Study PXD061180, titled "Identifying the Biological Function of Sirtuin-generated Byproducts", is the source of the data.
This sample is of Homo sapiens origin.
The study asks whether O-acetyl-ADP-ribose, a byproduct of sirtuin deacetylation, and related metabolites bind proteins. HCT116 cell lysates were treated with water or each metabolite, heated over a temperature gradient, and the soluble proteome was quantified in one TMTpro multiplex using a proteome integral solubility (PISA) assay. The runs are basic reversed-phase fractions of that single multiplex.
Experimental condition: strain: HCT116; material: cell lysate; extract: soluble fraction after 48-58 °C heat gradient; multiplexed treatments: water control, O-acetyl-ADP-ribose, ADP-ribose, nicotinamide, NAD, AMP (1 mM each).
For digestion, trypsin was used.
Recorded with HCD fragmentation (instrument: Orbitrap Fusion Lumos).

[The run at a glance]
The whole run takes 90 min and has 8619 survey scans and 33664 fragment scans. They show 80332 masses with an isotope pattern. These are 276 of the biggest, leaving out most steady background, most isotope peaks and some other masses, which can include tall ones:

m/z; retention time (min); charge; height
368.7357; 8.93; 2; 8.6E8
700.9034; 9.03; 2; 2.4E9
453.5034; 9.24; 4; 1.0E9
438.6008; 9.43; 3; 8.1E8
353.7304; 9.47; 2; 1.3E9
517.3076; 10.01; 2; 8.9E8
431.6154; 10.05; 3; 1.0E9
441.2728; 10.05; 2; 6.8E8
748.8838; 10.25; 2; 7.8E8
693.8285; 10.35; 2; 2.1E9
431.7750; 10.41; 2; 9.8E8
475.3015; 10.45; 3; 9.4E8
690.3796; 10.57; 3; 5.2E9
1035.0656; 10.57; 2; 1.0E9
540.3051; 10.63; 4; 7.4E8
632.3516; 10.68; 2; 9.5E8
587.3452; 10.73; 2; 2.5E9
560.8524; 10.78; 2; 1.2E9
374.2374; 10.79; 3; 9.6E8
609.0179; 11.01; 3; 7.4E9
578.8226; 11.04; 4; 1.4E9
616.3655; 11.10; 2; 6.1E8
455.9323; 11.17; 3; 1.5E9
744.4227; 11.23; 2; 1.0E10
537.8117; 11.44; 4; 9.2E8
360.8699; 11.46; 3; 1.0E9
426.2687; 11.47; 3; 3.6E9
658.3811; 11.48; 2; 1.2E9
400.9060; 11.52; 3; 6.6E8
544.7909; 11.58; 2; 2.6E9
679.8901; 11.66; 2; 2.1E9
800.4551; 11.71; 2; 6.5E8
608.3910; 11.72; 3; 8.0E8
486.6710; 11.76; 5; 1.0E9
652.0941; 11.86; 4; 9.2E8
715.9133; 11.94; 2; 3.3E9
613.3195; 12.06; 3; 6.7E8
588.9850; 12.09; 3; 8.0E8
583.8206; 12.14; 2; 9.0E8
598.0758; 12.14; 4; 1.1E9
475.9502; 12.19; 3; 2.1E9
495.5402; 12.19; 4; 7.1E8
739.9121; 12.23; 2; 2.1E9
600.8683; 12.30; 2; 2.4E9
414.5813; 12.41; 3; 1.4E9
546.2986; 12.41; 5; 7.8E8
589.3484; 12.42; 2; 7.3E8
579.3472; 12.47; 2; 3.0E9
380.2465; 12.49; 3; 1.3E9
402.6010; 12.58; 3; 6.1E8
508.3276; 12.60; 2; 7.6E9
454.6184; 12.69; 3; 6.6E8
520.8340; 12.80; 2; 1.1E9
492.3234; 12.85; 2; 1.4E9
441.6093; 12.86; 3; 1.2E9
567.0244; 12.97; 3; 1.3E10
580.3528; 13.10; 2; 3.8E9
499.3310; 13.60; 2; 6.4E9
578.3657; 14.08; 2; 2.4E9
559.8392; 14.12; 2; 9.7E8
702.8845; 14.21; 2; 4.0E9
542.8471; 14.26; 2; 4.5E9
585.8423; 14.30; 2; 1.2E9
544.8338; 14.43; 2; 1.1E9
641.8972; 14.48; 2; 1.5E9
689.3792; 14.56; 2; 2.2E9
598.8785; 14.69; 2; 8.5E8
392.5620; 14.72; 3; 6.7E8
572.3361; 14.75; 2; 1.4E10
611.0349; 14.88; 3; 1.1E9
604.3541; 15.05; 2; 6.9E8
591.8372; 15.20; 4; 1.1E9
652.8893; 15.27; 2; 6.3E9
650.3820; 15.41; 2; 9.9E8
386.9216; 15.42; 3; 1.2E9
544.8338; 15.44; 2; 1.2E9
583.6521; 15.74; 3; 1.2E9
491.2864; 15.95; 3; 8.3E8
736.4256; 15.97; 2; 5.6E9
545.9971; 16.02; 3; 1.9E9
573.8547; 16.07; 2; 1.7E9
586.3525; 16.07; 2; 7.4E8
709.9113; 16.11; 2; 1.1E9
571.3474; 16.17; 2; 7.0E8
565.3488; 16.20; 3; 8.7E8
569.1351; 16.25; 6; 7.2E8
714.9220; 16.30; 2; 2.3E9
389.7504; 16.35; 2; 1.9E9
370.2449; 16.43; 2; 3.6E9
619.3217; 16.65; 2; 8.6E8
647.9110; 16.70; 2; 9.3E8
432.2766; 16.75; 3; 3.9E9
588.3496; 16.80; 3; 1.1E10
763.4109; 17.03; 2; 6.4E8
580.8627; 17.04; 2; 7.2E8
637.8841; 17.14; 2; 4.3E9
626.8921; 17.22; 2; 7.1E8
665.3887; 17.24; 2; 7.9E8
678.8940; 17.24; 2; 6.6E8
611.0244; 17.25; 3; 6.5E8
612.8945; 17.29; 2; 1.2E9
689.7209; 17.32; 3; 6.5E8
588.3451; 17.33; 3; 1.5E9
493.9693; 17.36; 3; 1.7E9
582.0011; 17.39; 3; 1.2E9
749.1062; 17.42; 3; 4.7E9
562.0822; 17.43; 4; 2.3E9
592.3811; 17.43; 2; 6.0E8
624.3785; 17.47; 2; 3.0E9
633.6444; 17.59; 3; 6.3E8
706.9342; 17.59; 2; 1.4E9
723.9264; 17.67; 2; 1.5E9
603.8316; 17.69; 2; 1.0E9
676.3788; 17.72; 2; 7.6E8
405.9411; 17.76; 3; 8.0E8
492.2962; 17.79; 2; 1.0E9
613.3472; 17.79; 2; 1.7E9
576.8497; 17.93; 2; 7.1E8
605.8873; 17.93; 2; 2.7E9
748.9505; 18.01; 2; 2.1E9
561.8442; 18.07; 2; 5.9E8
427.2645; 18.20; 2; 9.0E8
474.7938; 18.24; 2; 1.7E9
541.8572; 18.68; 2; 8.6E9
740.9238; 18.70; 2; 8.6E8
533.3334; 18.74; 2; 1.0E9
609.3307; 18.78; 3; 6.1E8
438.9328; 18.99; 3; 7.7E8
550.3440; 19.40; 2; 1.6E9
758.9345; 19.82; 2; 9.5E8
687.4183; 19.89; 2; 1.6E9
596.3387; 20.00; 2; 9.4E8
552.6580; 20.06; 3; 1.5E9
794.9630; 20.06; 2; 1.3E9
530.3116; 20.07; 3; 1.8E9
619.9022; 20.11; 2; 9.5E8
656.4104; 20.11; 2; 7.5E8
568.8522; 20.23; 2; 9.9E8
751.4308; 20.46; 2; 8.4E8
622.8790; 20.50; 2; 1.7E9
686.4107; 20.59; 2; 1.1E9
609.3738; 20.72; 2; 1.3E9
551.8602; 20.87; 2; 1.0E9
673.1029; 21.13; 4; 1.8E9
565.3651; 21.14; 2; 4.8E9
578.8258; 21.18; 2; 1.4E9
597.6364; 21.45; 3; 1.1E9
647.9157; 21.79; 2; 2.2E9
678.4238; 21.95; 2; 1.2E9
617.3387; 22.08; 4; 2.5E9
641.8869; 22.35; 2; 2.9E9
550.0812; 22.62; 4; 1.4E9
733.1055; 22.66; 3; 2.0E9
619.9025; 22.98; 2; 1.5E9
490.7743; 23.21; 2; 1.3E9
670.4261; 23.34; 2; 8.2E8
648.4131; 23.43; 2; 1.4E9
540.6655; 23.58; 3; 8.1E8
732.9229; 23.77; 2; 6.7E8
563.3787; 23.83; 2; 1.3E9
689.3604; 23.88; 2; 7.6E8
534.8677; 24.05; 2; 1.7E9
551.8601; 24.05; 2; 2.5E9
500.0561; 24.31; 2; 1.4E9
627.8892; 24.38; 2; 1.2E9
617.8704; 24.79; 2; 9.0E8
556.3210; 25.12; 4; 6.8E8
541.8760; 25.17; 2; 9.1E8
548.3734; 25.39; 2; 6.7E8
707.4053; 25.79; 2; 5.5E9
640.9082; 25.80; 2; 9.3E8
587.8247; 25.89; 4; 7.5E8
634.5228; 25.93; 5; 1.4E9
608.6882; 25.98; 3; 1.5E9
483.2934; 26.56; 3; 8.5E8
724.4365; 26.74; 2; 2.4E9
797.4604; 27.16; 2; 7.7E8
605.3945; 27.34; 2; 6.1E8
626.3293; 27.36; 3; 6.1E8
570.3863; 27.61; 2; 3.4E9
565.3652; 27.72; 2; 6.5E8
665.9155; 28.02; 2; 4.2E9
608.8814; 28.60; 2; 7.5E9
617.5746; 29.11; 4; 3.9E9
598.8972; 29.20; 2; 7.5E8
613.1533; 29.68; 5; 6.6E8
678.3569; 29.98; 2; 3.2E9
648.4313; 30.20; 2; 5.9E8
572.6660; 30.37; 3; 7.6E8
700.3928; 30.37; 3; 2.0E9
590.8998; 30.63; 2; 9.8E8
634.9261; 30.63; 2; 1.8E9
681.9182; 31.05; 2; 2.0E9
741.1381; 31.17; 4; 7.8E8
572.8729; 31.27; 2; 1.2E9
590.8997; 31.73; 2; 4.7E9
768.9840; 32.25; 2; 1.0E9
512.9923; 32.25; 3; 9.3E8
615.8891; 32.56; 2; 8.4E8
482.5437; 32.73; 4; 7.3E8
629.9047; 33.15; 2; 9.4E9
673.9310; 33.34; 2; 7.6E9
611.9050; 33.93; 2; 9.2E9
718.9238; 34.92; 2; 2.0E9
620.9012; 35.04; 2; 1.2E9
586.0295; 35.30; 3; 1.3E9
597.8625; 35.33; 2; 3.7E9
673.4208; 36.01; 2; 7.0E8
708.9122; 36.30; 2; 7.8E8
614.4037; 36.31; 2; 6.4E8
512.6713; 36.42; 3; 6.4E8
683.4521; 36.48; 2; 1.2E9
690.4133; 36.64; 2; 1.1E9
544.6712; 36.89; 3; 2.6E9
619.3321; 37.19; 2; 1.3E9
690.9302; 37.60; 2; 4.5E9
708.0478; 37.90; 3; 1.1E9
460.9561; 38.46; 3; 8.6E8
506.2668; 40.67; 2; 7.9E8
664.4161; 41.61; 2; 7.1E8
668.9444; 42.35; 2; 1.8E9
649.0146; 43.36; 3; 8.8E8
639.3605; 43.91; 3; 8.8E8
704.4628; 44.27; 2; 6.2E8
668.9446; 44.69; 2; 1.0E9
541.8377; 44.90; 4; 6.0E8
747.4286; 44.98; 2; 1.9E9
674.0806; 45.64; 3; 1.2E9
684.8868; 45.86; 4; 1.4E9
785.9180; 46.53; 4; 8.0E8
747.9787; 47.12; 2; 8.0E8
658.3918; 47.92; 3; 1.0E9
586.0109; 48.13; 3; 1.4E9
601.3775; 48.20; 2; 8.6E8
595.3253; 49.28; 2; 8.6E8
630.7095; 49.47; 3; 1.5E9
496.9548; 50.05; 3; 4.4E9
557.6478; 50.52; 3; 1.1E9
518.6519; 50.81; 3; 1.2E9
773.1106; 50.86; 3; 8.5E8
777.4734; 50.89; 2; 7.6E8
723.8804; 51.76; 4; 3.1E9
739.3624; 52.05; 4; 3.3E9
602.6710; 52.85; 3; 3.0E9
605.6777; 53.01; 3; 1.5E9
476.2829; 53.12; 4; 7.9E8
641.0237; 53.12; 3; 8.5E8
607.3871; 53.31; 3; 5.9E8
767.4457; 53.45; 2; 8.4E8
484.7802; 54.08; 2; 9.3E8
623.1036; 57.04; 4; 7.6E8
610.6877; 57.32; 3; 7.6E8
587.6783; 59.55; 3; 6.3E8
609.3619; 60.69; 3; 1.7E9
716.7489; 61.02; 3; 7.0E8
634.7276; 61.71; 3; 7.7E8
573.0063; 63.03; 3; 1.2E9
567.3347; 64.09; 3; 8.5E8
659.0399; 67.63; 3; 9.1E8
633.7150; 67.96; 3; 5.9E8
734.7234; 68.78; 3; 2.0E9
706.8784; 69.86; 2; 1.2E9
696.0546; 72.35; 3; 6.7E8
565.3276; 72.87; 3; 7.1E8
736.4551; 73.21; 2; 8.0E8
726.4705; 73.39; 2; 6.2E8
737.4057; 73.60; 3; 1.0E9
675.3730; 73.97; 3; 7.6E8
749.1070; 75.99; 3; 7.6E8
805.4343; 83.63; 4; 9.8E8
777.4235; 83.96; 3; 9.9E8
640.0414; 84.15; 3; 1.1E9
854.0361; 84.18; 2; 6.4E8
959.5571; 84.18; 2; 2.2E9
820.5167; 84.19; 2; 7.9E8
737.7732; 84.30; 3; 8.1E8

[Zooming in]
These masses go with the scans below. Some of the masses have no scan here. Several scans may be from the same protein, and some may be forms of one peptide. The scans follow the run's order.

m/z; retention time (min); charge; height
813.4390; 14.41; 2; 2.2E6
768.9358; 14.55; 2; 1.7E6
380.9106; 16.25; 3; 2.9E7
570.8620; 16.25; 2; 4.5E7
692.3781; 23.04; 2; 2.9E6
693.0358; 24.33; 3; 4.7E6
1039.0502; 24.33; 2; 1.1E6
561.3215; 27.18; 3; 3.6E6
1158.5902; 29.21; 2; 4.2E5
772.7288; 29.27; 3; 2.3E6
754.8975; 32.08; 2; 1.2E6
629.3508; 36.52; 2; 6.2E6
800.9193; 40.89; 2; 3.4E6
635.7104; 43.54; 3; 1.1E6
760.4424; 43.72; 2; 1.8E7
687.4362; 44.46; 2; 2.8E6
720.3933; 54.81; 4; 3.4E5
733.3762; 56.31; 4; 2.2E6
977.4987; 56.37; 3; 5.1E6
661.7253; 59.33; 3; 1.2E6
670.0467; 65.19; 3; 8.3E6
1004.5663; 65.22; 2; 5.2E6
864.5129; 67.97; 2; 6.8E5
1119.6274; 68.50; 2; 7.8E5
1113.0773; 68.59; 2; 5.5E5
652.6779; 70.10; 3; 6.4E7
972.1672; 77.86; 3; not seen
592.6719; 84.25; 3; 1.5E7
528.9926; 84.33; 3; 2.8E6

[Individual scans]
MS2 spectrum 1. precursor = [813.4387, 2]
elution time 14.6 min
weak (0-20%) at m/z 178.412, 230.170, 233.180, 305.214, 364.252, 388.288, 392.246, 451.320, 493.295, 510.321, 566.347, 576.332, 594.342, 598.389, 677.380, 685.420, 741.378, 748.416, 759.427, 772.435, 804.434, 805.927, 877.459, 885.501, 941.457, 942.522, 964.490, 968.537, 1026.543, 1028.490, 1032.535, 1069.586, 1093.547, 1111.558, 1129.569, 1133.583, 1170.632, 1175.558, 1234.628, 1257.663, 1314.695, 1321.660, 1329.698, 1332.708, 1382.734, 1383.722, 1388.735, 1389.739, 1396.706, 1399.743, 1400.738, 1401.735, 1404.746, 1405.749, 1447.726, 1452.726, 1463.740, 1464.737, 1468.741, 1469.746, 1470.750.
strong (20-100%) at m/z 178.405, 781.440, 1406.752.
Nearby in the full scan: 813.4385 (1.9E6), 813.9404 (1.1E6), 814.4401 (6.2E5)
Putative peptide: [TMTpro]-STTM[Oxidation]AESFK[TMTpro] (99%)
Source protein: Bargin (BARGIN, Q6ZT62) (or a close relative)
Ions assigned:
451.320: y1
598.389: y2
685.420: y3
885.501: y5
1032.535: y6
1133.583: y7
1234.628: y8
392.246: b1
493.295: b2
594.342: b3
741.378: b4
941.457: b6
1028.490: b7
1175.558: b8
968.537: y6-CH4SO
1069.586: y7-CH4SO
1170.632: y8-CH4SO
576.332: b3-H2O
677.380: b4-CH4SO
748.416: b5-CH4SO
877.459: b6-CH4SO
964.490: b7-CH4SO
1111.558: b8-CH4SO
364.252: a1
566.347: a3
781.440: precursor-CH4SO²⁺
804.434: precursor-H2O²⁺
305.214: cleaved tag

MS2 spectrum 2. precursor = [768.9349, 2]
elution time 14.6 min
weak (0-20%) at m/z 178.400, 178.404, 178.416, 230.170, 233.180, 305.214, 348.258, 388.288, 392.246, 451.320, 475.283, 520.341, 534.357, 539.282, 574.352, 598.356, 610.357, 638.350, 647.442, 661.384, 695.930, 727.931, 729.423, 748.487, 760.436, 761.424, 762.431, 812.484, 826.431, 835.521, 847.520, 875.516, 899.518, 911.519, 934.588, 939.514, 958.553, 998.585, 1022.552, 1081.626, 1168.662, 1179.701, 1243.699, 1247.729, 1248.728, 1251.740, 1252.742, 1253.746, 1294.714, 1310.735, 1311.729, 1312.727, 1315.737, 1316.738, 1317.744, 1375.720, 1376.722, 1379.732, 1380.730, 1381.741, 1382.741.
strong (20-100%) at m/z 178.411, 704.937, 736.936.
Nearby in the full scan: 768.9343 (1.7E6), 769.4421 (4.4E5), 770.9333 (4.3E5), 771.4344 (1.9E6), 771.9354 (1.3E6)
Putative peptide: [TMTpro]-SM[Oxidation]VSTIM[Oxidation]K[TMTpro] (90%)
Source protein: Dual E2 ubiquitin-conjugating enzyme/E3 ubiquitin-protein ligase BIRC6 (BIRC6, Q9NR09)
Ions assigned:
451.320: y1
598.356: y2
812.484: y4
899.518: y5
998.585: y6
392.246: b1
539.282: b2
638.350: b3
826.431: b5
939.514: b6
534.357: y2-CH4SO
647.442: y3-CH4SO
748.487: y4-CH4SO
835.521: y5-CH4SO
934.588: y6-CH4SO
1081.626: y7-CH4SO
475.283: b2-CH4SO
574.352: b3-CH4SO
661.384: b4-CH4SO
762.431: b5-CH4SO
875.516: b6-CH4SO
1022.552: b7-CH4SO
610.357: a3
911.519: a6
736.936: precursor-CH4SO²⁺
305.214: cleaved tag

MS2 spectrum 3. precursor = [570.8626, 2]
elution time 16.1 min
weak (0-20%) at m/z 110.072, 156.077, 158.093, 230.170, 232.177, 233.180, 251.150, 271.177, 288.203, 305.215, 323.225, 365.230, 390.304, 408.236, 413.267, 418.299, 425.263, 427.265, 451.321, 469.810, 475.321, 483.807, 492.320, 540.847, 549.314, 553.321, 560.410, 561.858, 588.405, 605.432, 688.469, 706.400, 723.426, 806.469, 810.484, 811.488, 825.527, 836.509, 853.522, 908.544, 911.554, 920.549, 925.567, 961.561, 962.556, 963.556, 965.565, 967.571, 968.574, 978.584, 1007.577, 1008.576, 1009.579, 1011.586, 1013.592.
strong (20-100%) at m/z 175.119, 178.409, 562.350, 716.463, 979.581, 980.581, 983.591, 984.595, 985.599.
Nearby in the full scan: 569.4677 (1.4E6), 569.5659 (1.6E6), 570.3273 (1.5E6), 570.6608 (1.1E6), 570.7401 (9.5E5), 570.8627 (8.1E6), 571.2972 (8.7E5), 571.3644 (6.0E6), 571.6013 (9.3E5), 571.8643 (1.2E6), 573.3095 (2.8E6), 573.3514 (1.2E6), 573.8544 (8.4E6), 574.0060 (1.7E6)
Putative peptide: [TMTpro]-LGLQHLR (99%)
Source protein: ADP-ribosylation factor 5 (ARF5, P84085)
Ions assigned:
175.119: y1
288.203: y2
425.263: y3
553.321: y4
723.426: y6
418.299: b1
475.321: b2
588.405: b3
716.463: b4
853.522: b5
427.265: b5²⁺
483.807: b6²⁺
158.093: y1-NH3
271.177: y2-NH3
408.236: y3-NH3
706.400: y6-NH3
390.304: a1
560.410: a3
688.469: a4
825.527: a5
561.858: precursor-H2O²⁺
562.350: precursor-NH3²⁺
110.072: imm H
305.215: cleaved tag

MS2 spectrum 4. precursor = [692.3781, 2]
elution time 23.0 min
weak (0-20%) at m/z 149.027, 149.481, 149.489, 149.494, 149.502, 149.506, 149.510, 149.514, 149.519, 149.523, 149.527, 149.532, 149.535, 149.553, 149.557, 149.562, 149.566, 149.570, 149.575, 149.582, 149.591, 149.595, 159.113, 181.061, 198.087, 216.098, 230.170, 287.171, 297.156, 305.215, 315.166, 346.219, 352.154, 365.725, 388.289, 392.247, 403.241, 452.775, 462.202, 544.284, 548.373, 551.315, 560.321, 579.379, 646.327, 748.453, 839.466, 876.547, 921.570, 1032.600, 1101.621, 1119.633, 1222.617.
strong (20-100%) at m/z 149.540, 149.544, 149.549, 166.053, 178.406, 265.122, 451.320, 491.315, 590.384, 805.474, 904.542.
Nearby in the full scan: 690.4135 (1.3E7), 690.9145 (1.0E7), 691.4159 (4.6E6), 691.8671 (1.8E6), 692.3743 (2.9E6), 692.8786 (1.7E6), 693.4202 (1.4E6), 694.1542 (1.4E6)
Putative peptide: [TMTpro]-SVVTGGVQSVM[Oxidation] (99%)
Source protein: Perilipin-3 (PLIN3, O60664)
Ions assigned:
166.053: y1
265.122: y2
352.154: y3
392.247: b1
491.315: b2
590.384: b3
748.453: b5
805.474: b6
904.542: b7
1032.600: b8
1119.633: b9
462.202: y4-H2O
1101.621: b9-H2O
876.547: a7
198.087: int QS-H2O
216.098: int QS
297.156: int VQS-H2O
315.166: int VQS
305.215: cleaved tag

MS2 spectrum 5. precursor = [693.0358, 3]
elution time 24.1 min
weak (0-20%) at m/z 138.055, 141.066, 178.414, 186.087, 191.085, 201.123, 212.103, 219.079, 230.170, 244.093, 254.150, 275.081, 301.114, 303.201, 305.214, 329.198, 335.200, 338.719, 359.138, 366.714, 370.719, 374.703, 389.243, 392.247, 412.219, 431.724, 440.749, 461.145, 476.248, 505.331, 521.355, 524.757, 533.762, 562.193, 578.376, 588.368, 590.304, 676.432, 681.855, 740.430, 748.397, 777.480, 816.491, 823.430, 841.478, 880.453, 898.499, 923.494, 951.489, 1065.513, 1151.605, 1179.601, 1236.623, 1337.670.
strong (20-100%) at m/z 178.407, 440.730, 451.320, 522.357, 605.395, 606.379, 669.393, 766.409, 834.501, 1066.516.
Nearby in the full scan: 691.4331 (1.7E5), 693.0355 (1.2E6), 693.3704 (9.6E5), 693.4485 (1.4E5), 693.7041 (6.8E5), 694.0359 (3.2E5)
Putative peptide: [TMTpro]-SLTC[Carbamidomethyl]GGADIGTAM[Oxidation]AK[TMTpro] (99%)
Source protein: Alpha-aminoadipic semialdehyde dehydrogenase (ALDH7A1, P49419)
Ions assigned:
451.320: y1
522.357: y2
669.393: y3
335.200: y3²⁺
740.430: y4
370.719: y4²⁺
841.478: y5
898.499: y6
392.247: b1
505.331: b2
606.379: b3
766.409: b4
823.430: b5
880.453: b6
951.489: b7
1066.516: b8
1179.601: b9
1236.623: b10
1337.670: b11
605.395: y3-CH4SO
303.201: y3-CH4SO²⁺
676.432: y4-CH4SO
338.719: y4-CH4SO²⁺
777.480: y5-CH4SO
834.501: y6-CH4SO
440.749: y6-H2O²⁺
588.368: b3-H2O
748.397: b4-H2O
923.494: a7
1151.605: a9
186.087: int GGA
191.085: int AM[Oxidation]-CO
219.079: int AM[Oxidation]
244.093: int GAD
275.081: int C[Carbamidomethyl]GG
301.114: int GGAD
305.214: cleaved tag

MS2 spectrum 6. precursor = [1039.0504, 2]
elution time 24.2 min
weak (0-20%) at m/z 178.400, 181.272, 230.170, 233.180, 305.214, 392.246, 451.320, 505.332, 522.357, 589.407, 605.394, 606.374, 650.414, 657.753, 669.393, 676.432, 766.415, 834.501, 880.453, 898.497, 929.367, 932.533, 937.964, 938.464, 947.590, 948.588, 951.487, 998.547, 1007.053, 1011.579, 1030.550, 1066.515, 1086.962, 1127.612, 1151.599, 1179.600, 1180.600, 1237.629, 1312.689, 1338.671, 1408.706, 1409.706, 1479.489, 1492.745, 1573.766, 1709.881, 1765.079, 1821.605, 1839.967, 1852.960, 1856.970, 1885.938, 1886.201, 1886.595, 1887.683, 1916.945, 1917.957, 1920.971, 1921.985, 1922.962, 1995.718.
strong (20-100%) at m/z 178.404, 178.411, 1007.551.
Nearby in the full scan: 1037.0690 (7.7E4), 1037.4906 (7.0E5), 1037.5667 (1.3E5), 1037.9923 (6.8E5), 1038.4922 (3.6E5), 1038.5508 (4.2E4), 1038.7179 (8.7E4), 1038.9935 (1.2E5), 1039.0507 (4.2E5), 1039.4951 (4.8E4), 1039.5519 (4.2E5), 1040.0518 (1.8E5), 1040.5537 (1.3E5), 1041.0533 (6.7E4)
Same neutral mass as scan 5, at another charge and at about the same time. The peaks in common include scan 5's b6, b7, b8, b9, y1, y2, y3 and y6.
Putative peptide: [TMTpro]-SLTC[Carbamidomethyl]GGADIGTAM[Oxidation]AK[TMTpro] (99%)
Source protein: Alpha-aminoadipic semialdehyde dehydrogenase (ALDH7A1, P49419)
Ions assigned:
451.320: y1
522.357: y2
669.393: y3
898.497: y6
1011.579: y7
392.246: b1
505.332: b2
606.374: b3
766.415: b4
880.453: b6
951.487: b7
1066.515: b8
1179.600: b9
1408.706: b12
605.394: y3-CH4SO
676.432: y4-CH4SO
834.501: y6-CH4SO
947.590: y7-CH4SO
1151.599: a9
1007.053: precursor-CH4SO²⁺
305.214: cleaved tag
948.588: y7-CH4SO+i
1180.600: b9+i
1409.706: b12+i

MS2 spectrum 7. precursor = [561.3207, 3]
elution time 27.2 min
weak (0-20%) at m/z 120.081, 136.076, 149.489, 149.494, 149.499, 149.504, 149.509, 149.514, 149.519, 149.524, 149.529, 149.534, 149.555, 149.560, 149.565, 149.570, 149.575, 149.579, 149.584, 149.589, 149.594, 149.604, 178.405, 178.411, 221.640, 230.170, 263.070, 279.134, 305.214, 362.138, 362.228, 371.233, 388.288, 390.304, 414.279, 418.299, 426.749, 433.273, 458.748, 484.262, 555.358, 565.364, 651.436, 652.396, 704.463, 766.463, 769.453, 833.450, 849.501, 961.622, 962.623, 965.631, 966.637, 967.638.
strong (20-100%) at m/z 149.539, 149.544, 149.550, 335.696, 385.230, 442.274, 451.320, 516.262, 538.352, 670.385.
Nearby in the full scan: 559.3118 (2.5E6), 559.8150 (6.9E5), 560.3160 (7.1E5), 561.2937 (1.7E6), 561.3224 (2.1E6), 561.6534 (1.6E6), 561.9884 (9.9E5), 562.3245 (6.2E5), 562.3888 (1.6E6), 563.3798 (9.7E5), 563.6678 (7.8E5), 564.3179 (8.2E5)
Putative peptide: [TMTpro]-HLDVM[Oxidation]DLSK[TMTpro] (99%)
Source protein: Leucine-rich repeat-containing protein 57 (LRRC57, Q8N9N7)
Ions assigned:
451.320: y1
538.352: y2
651.436: y3
766.463: y4
442.274: b1
221.640: b1²⁺
555.358: b2
670.385: b3
335.696: b3²⁺
769.453: b4
385.230: b4²⁺
458.748: b5²⁺
516.262: b6²⁺
849.501: y5-CH4SO
414.279: a1
263.070: int M[Oxidation]D
362.138: int DVM[Oxidation]
305.214: cleaved tag

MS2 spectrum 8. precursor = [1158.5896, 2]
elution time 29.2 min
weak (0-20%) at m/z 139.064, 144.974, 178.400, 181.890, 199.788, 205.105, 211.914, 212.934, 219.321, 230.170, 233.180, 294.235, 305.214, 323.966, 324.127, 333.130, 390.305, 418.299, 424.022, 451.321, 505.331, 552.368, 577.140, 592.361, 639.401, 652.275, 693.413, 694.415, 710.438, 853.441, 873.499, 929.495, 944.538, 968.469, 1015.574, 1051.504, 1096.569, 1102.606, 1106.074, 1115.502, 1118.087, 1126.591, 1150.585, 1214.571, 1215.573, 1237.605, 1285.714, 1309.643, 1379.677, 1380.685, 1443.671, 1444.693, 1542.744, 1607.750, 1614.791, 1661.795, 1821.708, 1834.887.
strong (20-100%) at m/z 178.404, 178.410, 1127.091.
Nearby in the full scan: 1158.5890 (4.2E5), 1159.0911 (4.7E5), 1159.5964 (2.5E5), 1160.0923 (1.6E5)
Putative peptide: [TMTpro]-ISSTC[Carbamidomethyl]DM[Oxidation]VSAAYASTK[TMTpro] (99%)
Source protein: Perilipin-3 (PLIN3, O60664)
Ions assigned:
451.321: y1
552.368: y2
639.401: y3
710.438: y4
873.499: y5
944.538: y6
1015.574: y7
1102.606: y8
418.299: b1
505.331: b2
592.361: b3
693.413: b4
853.441: b5
968.469: b6
1115.502: b7
1214.571: b8
1443.671: b11
1834.887: y15-CH4SO
1051.504: b7-CH4SO
1237.605: b9-CH4SO
1379.677: b11-CH4SO
1542.744: b12-CH4SO
390.305: a1
1126.591: precursor-CH4SO²⁺
305.214: cleaved tag
1215.573: b8+i
1380.685: b11-CH4SO+i

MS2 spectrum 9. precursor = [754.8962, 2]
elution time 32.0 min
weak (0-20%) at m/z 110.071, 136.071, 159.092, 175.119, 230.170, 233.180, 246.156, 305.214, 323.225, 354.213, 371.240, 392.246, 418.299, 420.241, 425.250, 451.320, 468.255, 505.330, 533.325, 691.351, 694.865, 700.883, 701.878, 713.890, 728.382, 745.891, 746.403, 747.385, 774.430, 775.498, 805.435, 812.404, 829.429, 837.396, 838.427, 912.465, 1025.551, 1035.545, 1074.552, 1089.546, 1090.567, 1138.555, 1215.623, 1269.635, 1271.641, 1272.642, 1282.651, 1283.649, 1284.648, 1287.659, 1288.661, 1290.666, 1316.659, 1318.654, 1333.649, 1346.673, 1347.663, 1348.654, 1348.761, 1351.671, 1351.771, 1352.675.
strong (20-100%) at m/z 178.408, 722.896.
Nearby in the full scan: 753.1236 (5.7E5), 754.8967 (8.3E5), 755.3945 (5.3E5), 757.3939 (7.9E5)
Putative peptide: [TMTpro]-DIM[Oxidation]TGWNPVR (90%)
Source protein: Phospholipase DDHD1 (DDHD1, Q8NEL9)
Ions assigned:
175.119: y1
371.240: y3
728.382: y6
829.429: y7
1089.546: y9
420.241: b1
533.325: b2
838.427: b5
1138.555: b7
354.213: y3-NH3
468.255: y4-NH3
812.404: y7-NH3
912.465: y8-CH4SO
1025.551: y9-CH4SO
774.430: b5-CH4SO
1074.552: b7-CH4SO
1316.659: b9-H2O
392.246: a1
505.330: a2
722.896: precursor-CH4SO²⁺
745.891: precursor-H2O²⁺
159.092: imm W
305.214: cleaved tag

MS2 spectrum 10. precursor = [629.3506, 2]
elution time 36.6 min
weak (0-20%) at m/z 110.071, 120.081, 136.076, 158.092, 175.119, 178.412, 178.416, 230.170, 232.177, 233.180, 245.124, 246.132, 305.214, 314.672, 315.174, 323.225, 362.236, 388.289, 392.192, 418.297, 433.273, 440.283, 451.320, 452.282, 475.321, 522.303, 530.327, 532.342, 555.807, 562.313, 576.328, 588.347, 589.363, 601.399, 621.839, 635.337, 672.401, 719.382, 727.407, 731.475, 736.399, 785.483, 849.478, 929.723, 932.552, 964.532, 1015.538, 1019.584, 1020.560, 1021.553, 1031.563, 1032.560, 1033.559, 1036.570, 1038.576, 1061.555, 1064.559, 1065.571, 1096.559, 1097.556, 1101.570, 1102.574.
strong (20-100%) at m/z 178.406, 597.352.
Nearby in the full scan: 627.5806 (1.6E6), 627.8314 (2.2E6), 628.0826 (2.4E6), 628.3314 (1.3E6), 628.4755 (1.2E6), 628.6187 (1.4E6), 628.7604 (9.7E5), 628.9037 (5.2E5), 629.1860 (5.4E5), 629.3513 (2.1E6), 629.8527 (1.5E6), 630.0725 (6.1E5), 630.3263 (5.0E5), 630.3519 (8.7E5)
Putative peptide: [TMTpro]-GLGGM[Oxidation]LFSR (90%)
Source protein: Phospholipase DDHD1 (DDHD1, Q8NEL9)
Ions assigned:
175.119: y1
522.303: y4
392.192: y7²⁺
362.236: b1
475.321: b2
532.342: b3
589.363: b4
736.399: b5
849.478: b6
158.092: y1-NH3
245.124: y2-NH3
719.382: y7-CH4SO
672.401: b5-CH4SO
785.483: b6-CH4SO
932.552: b7-CH4SO
1019.584: b8-CH4SO
1065.571: b8-H2O
597.352: precursor-CH4SO²⁺
120.081: imm F
305.214: cleaved tag

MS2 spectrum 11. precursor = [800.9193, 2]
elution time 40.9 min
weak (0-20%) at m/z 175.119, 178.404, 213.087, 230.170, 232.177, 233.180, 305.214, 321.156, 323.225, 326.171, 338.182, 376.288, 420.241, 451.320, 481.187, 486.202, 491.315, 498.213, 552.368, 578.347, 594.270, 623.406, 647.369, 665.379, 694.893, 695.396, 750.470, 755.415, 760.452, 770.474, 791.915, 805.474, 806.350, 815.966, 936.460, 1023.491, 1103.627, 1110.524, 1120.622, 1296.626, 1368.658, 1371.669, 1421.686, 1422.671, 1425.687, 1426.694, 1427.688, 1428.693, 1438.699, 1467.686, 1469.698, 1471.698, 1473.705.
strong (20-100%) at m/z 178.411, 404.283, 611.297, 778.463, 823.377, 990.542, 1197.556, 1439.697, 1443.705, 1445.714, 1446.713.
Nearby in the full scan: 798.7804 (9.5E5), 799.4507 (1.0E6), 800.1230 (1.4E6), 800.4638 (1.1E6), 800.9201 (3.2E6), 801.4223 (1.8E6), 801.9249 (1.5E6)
Putative peptide: [TMTpro]-VSSSLPDIC[Carbamidomethyl]YR (99%)
Source protein: CCHC-type zinc finger nucleic acid binding protein (CNBP, P62633)
Ions assigned:
175.119: y1
338.182: y2
498.213: y3
611.297: y4
823.377: y6
936.460: y7
1023.491: y8
1110.524: y9
1197.556: y10
404.283: b1
491.315: b2
578.347: b3
665.379: b4
778.463: b5
990.542: b7
1103.627: b8
321.156: y2-NH3
481.187: y3-NH3
594.270: y4-NH3
806.350: y6-NH3
647.369: b4-H2O
760.452: b5-H2O
376.288: a1
750.470: a5
791.915: precursor-H2O²⁺
213.087: int PD
326.171: int LPD
486.202: int PDIC[Carbamidomethyl]
305.214: cleaved tag

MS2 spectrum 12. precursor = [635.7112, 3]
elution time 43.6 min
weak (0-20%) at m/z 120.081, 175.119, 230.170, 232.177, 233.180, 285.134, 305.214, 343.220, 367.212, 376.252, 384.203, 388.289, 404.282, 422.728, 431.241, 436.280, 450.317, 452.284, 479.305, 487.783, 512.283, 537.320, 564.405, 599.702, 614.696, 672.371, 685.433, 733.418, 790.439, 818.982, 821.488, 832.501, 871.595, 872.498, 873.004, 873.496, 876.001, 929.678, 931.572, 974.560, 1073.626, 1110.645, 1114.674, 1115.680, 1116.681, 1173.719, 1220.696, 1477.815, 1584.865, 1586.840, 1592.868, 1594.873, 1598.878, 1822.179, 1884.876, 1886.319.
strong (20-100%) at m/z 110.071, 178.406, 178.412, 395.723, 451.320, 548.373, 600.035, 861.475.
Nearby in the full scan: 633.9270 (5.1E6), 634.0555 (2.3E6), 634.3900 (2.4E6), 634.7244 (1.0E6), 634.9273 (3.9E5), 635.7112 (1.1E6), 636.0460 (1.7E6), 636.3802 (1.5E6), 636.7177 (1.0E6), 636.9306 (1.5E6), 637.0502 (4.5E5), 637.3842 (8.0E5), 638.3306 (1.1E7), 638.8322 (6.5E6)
Putative peptide: [TMTpro]-NTNVGAIVFHPK[TMTpro] (99%)
Source protein: U4/U6 small nuclear ribonucleoprotein Prp4 (PRPF4, O43172)
Ions assigned:
451.320: y1
548.373: y2
685.433: y3
343.220: y3²⁺
832.501: y4
931.572: y5
733.418: b4
790.439: b5
861.475: b6
974.560: b7
1073.626: b8
1220.696: b9
285.134: int FH
384.203: int VFH
110.071: imm H
120.081: imm F
305.214: cleaved tag

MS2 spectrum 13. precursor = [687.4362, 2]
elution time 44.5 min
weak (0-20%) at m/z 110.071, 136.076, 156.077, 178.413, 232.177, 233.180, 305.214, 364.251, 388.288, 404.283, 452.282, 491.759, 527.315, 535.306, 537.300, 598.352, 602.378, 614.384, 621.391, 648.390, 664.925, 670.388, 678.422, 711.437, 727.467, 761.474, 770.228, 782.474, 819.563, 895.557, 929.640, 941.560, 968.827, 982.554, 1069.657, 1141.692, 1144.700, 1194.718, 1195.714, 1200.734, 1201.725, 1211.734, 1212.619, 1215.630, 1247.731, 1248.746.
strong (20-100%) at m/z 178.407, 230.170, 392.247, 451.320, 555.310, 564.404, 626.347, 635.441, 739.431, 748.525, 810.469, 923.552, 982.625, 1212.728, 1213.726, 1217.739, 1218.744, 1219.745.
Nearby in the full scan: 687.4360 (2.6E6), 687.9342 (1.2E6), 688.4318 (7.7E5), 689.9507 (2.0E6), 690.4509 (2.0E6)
Putative peptide: [TMTpro]-SYALALK[TMTpro] (99%)
Source protein: ADP-sugar pyrophosphatase (NUDT5, Q9UKK9)
Ions assigned:
451.320: y1
564.404: y2
635.441: y3
748.525: y4
819.563: y5
982.625: y6
392.247: b1
555.310: b2
626.347: b3
739.431: b4
810.469: b5
923.552: b6
537.300: b2-H2O
364.251: a1
527.315: a2
598.352: a3
711.437: a4
782.474: a5
895.557: a6
136.076: imm Y
305.214: cleaved tag

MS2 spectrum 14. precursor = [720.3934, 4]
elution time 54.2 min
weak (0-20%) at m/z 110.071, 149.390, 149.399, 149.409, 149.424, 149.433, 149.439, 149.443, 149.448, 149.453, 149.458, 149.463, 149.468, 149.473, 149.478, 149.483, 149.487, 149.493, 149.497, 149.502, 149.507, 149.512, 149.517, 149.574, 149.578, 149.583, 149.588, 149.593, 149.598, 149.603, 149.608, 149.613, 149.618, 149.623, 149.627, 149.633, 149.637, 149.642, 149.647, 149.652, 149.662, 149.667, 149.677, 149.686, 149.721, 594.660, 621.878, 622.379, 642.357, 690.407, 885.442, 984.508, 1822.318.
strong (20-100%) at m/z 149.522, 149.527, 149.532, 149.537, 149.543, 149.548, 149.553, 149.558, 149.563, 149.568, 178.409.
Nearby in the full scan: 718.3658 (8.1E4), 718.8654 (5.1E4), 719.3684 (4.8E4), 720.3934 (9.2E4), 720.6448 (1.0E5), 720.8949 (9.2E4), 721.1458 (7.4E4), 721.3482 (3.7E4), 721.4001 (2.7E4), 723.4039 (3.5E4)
Putative peptide: [TMTpro]-IANATRPTIHLC[Carbamidomethyl]EIVNEPQLER (90%)
Source protein: Dual E2 ubiquitin-conjugating enzyme/E3 ubiquitin-protein ligase BIRC6 (BIRC6, Q9NR09)
Ions assigned:
642.357: y5
885.442: y7
984.508: y8
621.878: b9²⁺
690.407: b10²⁺
594.660: b13³⁺
110.071: imm H
622.379: b9²⁺+i

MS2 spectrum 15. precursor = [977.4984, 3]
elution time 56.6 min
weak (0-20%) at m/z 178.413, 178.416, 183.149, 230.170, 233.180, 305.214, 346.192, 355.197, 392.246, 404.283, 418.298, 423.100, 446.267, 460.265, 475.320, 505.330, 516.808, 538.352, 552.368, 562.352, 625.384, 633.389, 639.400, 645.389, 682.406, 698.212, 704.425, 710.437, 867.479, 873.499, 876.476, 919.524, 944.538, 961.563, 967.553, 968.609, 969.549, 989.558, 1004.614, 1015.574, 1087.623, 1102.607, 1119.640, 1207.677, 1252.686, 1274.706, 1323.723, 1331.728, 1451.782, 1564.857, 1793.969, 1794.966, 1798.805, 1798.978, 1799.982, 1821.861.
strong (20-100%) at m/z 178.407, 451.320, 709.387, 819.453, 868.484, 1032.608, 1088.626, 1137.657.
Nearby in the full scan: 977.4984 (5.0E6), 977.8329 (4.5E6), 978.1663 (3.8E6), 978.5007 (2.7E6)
Compared with scan 8, the neutral mass is about 614.31 Da heavier. The peaks in common include that scan's y1, y2, y3, y4, y5, y6, y7 and y8. Moved by the same mass: that scan's b1 to 1032.608 (b7 here), b2 to 1119.640 (b8 here).
Putative peptide: [TMTpro]-VASM[Oxidation]PLISSTC[Carbamidomethyl]DM[Oxidation]VSAAYASTK[TMTpro] (99%)
Source protein: Perilipin-3 (PLIN3, O60664)
Ions assigned:
451.320: y1
552.368: y2
639.400: y3
710.437: y4
873.499: y5
944.538: y6
1015.574: y7
1102.607: y8
404.283: b1
475.320: b2
562.352: b3
709.387: b4
919.524: b6
1032.608: b7
1119.640: b8
645.389: b4-CH4SO
968.609: b7-CH4SO
1004.614: a7
423.100: int C[Carbamidomethyl]DM[Oxidation]
305.214: cleaved tag

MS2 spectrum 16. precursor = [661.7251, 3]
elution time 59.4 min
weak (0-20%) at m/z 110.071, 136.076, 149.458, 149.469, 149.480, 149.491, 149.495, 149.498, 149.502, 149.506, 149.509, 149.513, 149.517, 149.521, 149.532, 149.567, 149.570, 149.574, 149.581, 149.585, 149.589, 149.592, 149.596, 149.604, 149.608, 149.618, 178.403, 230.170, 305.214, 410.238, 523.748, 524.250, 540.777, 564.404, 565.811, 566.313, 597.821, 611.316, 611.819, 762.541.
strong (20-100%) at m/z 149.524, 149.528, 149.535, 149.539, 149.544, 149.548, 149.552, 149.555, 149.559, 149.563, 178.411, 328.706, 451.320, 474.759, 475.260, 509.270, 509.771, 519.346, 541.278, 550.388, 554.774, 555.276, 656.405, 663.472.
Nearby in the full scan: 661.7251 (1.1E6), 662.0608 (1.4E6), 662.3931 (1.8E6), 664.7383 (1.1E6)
Putative peptide: [TMTpro]-TLHYEC[Carbamidomethyl]IVLVK[TMTpro] (99%)
Source protein: ADP-sugar pyrophosphatase (NUDT5, Q9UKK9)
Ions assigned:
451.320: y1
550.388: y2
663.472: y3
762.541: y4
519.346: b2
656.405: b3
328.706: b3²⁺
410.238: b4²⁺
474.759: b5²⁺
554.774: b6²⁺
611.316: b7²⁺
110.071: imm H
136.076: imm Y
305.214: cleaved tag

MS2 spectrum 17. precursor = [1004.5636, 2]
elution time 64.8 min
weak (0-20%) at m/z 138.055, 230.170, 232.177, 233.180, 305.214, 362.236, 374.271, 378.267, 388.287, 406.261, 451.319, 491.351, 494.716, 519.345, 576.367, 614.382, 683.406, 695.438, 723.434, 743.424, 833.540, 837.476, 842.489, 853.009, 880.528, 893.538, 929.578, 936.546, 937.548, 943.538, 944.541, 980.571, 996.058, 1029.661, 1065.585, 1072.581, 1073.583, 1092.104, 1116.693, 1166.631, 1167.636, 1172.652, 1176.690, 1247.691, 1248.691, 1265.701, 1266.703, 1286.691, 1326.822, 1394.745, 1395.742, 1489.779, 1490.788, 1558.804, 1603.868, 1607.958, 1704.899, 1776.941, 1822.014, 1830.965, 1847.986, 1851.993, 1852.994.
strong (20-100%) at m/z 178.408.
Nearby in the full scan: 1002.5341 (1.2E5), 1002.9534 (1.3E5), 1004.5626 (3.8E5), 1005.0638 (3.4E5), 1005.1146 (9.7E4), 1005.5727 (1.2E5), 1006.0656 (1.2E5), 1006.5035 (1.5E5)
Putative peptide: [TMTpro]-TIGFNVETVEYK[TMTpro] (99%)
Source protein: ADP-ribosylation factor 5 (ARF5, P84085) (or a close relative)
Ions assigned:
451.319: y1
614.382: y2
743.424: y3
842.489: y4
943.538: y5
1072.581: y6
1489.779: y10
406.261: b1
519.345: b2
576.367: b3
723.434: b4
837.476: b5
936.546: b6
1065.585: b7
1166.631: b8
1265.701: b9
1394.745: b10
1247.691: b9-H2O
378.267: a1
491.351: a2
695.438: a4
996.058: precursor-NH3²⁺
305.214: cleaved tag
1073.583: y6+i
1167.636: b8+i

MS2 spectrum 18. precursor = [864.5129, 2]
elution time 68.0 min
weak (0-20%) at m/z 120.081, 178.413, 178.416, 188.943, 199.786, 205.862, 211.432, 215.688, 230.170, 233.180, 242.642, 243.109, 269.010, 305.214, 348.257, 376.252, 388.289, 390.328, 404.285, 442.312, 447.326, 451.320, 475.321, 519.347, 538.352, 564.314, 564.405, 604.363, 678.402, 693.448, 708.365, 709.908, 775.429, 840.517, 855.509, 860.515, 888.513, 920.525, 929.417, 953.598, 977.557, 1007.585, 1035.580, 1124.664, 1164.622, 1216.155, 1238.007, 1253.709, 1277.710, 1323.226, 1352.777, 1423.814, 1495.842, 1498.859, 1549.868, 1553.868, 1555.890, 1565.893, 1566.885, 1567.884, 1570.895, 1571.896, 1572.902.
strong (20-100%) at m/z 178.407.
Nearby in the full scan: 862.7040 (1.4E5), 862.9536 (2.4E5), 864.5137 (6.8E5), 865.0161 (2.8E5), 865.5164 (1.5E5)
Putative peptide: [TMTpro]-AVEGNLFEIK[TMTpro] (99%)
Source protein: Leucine-rich repeat-containing protein 57 (LRRC57, Q8N9N7)
Ions assigned:
451.320: y1
564.405: y2
693.448: y3
840.517: y4
953.598: y5
1124.664: y7
1253.709: y8
1352.777: y9
376.252: b1
475.321: b2
604.363: b3
775.429: b5
888.513: b6
1035.580: b7
1164.622: b8
1277.710: b9
348.257: a1
447.326: a2
860.515: a6
1007.585: a7
855.509: precursor-H2O²⁺
120.081: imm F
305.214: cleaved tag

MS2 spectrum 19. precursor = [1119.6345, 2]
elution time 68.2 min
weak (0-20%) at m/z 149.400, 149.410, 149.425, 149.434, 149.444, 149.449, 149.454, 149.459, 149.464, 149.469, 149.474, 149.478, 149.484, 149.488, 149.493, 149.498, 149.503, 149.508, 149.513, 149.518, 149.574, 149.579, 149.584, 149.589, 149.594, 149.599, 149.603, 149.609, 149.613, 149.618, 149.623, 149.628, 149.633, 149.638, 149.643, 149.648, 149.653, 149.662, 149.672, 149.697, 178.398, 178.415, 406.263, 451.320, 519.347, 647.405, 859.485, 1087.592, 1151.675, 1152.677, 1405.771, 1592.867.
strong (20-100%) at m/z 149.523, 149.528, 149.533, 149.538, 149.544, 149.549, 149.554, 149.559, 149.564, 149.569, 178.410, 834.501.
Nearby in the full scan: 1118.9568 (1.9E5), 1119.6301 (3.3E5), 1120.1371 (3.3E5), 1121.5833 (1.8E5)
Putative peptide: [TMTpro]-TIQPDLN[Deamidated]GFIPGSAAK[TMTpro] (60%)
Source protein: RalBP1-associated Eps domain-containing protein 1 (REPS1, Q96D71), if the peptide is right
Ions assigned:
451.320: y1
834.501: y6
1151.675: y9
406.263: b1
519.347: b2
647.405: b3
859.485: b5
1087.592: b7
1152.677: y9+i

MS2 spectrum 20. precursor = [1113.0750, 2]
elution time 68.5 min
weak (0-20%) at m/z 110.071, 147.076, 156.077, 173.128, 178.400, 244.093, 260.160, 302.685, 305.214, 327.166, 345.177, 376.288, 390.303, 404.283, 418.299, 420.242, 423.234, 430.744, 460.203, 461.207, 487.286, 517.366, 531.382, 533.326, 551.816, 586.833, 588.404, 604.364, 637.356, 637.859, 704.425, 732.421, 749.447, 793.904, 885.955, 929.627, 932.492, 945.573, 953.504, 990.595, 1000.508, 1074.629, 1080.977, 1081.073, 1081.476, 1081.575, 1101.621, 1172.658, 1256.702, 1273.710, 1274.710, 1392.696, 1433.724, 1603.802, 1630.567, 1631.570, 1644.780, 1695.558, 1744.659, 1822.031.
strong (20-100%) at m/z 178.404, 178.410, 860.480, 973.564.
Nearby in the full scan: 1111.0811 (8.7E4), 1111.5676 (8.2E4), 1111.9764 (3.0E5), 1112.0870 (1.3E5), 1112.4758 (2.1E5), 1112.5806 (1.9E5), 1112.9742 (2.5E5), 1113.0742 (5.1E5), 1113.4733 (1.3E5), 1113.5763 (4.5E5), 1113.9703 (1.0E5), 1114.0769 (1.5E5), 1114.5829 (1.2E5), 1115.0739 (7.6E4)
Putative peptide: [TMTpro]-DIAQQLQATC[Carbamidomethyl]TSLGSSIQ (99%)
Source protein: Perilipin-3 (PLIN3, O60664)
Ions assigned:
147.076: y1
260.160: y2
420.242: b1
533.326: b2
604.364: b3
732.421: b4
860.480: b5
973.564: b6
1101.621: b7
1172.658: b8
1273.710: b9
1603.802: b12-H2O
704.425: a4
945.573: a6
345.177: int SLGS
305.214: cleaved tag
1274.710: b9+i

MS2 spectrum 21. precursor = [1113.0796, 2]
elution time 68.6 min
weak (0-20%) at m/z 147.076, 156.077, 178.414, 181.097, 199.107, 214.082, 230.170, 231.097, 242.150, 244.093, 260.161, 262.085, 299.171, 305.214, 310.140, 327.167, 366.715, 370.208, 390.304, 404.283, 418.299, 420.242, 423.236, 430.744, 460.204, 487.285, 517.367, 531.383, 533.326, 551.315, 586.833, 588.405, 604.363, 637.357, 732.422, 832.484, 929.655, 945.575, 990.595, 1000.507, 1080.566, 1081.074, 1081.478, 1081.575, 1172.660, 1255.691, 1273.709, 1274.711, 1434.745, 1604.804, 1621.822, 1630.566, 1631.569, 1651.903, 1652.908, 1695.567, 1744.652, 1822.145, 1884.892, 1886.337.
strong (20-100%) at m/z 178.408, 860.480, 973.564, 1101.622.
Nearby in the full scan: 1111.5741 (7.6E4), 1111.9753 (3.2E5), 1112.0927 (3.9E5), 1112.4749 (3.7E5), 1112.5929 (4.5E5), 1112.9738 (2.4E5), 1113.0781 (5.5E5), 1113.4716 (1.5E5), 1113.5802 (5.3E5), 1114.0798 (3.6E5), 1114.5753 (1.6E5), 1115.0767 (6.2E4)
The same precursor as scan 20 and at about the same time. The peaks in common include that scan's b4, b5, b6, b7, b8, b9, y1 and y2.
Putative peptide: [TMTpro]-DIAQQLQATC[Carbamidomethyl]TSLGSSIQ (99%)
Source protein: Perilipin-3 (PLIN3, O60664)
Ions assigned:
147.076: y1
260.161: y2
420.242: b1
533.326: b2
604.363: b3
732.422: b4
860.480: b5
973.564: b6
1101.622: b7
1172.660: b8
1273.709: b9
1621.822: b12
242.150: y2-H2O
1255.691: b9-H2O
1604.804: b12-NH3
832.484: a5
945.575: a6
370.208: int QQL
305.214: cleaved tag
1274.711: b9+i

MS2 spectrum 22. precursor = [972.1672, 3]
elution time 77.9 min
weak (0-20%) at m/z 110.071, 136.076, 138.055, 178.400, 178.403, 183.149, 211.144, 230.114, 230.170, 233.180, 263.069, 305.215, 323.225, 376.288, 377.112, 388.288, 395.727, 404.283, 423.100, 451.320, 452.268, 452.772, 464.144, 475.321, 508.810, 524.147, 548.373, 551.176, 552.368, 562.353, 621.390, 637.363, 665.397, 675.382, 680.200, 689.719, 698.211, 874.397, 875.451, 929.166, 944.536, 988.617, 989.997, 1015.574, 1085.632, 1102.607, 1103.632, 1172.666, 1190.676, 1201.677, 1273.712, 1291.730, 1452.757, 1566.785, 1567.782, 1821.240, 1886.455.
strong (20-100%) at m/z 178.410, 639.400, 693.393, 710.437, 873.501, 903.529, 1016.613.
Relative to scan 15, the neutral mass is about 15.99 Da lighter. Shared peaks include that scan's y1, y2, y3, y4, y5, y6, y7 and y8. Shifted by that mass: scan 15's b4 to 693.393, b6 to 903.529, b7 to 1016.613.
Putative peptide: [TMTpro]-VASMPLISSTC[Carbamidomethyl]DM[Oxidation]VSAAYASTK[TMTpro] (99%)
Source protein: Perilipin-3 (PLIN3, O60664)
Ions assigned:
451.320: y1
552.368: y2
639.400: y3
710.437: y4
873.501: y5
944.536: y6
1015.574: y7
1102.607: y8
1201.677: y9
404.283: b1
475.321: b2
562.353: b3
693.393: b4
903.529: b6
1016.613: b7
1190.676: b9
1291.730: b10
1566.785: b12
621.390: y3-H2O
675.382: b4-H2O
1085.632: b8-H2O
1172.666: b9-H2O
1273.712: b10-H2O
376.288: a1
665.397: a4
988.617: a7
183.149: int PL-CO
211.144: int PL
230.114: int SAA
263.069: int DM[Oxidation]
377.112: int TC[Carbamidomethyl]D
423.100: int C[Carbamidomethyl]DM[Oxidation]
464.144: int STC[Carbamidomethyl]D
524.147: int TC[Carbamidomethyl]DM[Oxidation]
136.076: imm Y
305.215: cleaved tag
1567.782: b12+i

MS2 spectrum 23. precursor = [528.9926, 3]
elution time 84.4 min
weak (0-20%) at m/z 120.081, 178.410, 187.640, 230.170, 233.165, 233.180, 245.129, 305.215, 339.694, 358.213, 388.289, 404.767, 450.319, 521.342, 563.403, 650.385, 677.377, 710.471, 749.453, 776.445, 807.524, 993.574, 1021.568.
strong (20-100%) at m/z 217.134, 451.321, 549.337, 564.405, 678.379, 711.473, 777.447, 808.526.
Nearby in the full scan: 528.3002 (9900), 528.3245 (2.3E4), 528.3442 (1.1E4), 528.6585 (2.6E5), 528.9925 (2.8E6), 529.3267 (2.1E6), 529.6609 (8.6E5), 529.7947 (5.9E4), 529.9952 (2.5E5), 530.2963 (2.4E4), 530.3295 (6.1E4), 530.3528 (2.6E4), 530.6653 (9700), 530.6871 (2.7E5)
Putative peptide: [TMTpro]-PFEVPFLK[TMTpro] (99%)
Source protein: ADP-sugar pyrophosphatase (NUDT5, Q9UKK9)
Ions assigned:
451.321: y1
564.405: y2
711.473: y3
808.526: y4
404.767: y4²⁺
549.337: b2
678.379: b3
777.447: b4
1021.568: b6
521.342: a2
650.385: a3
749.453: a4
993.574: a6
217.134: int PF-CO
245.129: int PF
358.213: int PFL
120.081: imm F
305.215: cleaved tag

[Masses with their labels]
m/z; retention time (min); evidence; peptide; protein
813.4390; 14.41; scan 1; [TMTpro]-STTM[Oxidation]AESFK[TMTpro]; BARGIN (or a close relative)
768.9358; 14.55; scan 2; [TMTpro]-SM[Oxidation]VSTIM[Oxidation]K[TMTpro]; BIRC6
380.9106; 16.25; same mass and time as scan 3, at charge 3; [TMTpro]-LGLQHLR; ARF5
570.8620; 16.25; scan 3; [TMTpro]-LGLQHLR; ARF5
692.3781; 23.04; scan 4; [TMTpro]-SVVTGGVQSVM[Oxidation]; PLIN3
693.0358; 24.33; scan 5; [TMTpro]-SLTC[Carbamidomethyl]GGADIGTAM[Oxidation]AK[TMTpro]; ALDH7A1
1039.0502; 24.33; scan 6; [TMTpro]-SLTC[Carbamidomethyl]GGADIGTAM[Oxidation]AK[TMTpro]; ALDH7A1
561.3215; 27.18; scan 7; [TMTpro]-HLDVM[Oxidation]DLSK[TMTpro]; LRRC57
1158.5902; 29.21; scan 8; [TMTpro]-ISSTC[Carbamidomethyl]DM[Oxidation]VSAAYASTK[TMTpro]; PLIN3
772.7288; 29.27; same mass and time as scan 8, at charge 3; [TMTpro]-ISSTC[Carbamidomethyl]DM[Oxidation]VSAAYASTK[TMTpro]; PLIN3
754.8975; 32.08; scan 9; [TMTpro]-DIM[Oxidation]TGWNPVR; DDHD1
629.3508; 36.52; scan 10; [TMTpro]-GLGGM[Oxidation]LFSR; DDHD1
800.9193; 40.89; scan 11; [TMTpro]-VSSSLPDIC[Carbamidomethyl]YR; CNBP
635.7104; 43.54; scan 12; [TMTpro]-NTNVGAIVFHPK[TMTpro]; PRPF4
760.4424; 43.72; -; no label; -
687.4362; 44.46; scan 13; [TMTpro]-SYALALK[TMTpro]; NUDT5
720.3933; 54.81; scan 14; [TMTpro]-IANATRPTIHLC[Carbamidomethyl]EIVNEPQLER; BIRC6
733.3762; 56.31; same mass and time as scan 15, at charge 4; [TMTpro]-VASM[Oxidation]PLISSTC[Carbamidomethyl]DM[Oxidation]VSAAYASTK[TMTpro]; PLIN3
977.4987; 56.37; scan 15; [TMTpro]-VASM[Oxidation]PLISSTC[Carbamidomethyl]DM[Oxidation]VSAAYASTK[TMTpro]; PLIN3
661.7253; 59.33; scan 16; [TMTpro]-TLHYEC[Carbamidomethyl]IVLVK[TMTpro]; NUDT5
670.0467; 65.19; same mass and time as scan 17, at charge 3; [TMTpro]-TIGFNVETVEYK[TMTpro]; ARF5 (or a close relative)
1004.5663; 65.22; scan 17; [TMTpro]-TIGFNVETVEYK[TMTpro]; ARF5 (or a close relative)
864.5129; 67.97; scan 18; [TMTpro]-AVEGNLFEIK[TMTpro]; LRRC57
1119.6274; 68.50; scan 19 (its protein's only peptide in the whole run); [TMTpro]-TIQPDLN[Deamidated]GFIPGSAAK[TMTpro] (uncertain); REPS1, if the peptide is right (rests on one peptide)
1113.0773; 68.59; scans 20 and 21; [TMTpro]-DIAQQLQATC[Carbamidomethyl]TSLGSSIQ; PLIN3
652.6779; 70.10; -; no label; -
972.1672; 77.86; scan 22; [TMTpro]-VASMPLISSTC[Carbamidomethyl]DM[Oxidation]VSAAYASTK[TMTpro]; PLIN3
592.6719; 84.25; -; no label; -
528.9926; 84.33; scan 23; [TMTpro]-PFEVPFLK[TMTpro]; NUDT5

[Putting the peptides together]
- Scans 2 and 14: 2 peptides of Dual E2 ubiquitin-conjugating enzyme/E3 ubiquitin-protein ligase BIRC6 (BIRC6, Q9NR09). These scans cover residues 2361-2382 and 3124-3131 of its 4857 residues.
- Scans 3 and 17: 2 peptides of ADP-ribosylation factor 5 (ARF5, P84085). These scans cover residues 48-59 and 143-149 of its 180 residues. 1 of the peptides could also come from a close relative.
- Scans 4, 8, 15, 20, 21 and 22: 4 peptides of Perilipin-3 (PLIN3, O60664). These scans cover residues 29-50, 167-177 and 332-349 of its 434 residues.
- Scans 7 and 18: 2 peptides of Leucine-rich repeat-containing protein 57 (LRRC57, Q8N9N7). These scans cover residues 132-140 and 207-216 of its 239 residues.
- Scans 9 and 10: 2 peptides of Phospholipase DDHD1 (DDHD1, Q8NEL9). These scans cover residues 545-554 and 756-764 of its 900 residues.
- Scans 13, 16 and 23: 3 peptides of ADP-sugar pyrophosphatase (NUDT5, Q9UKK9). These scans cover residues 71-81, 199-205 and 211-218 of its 219 residues.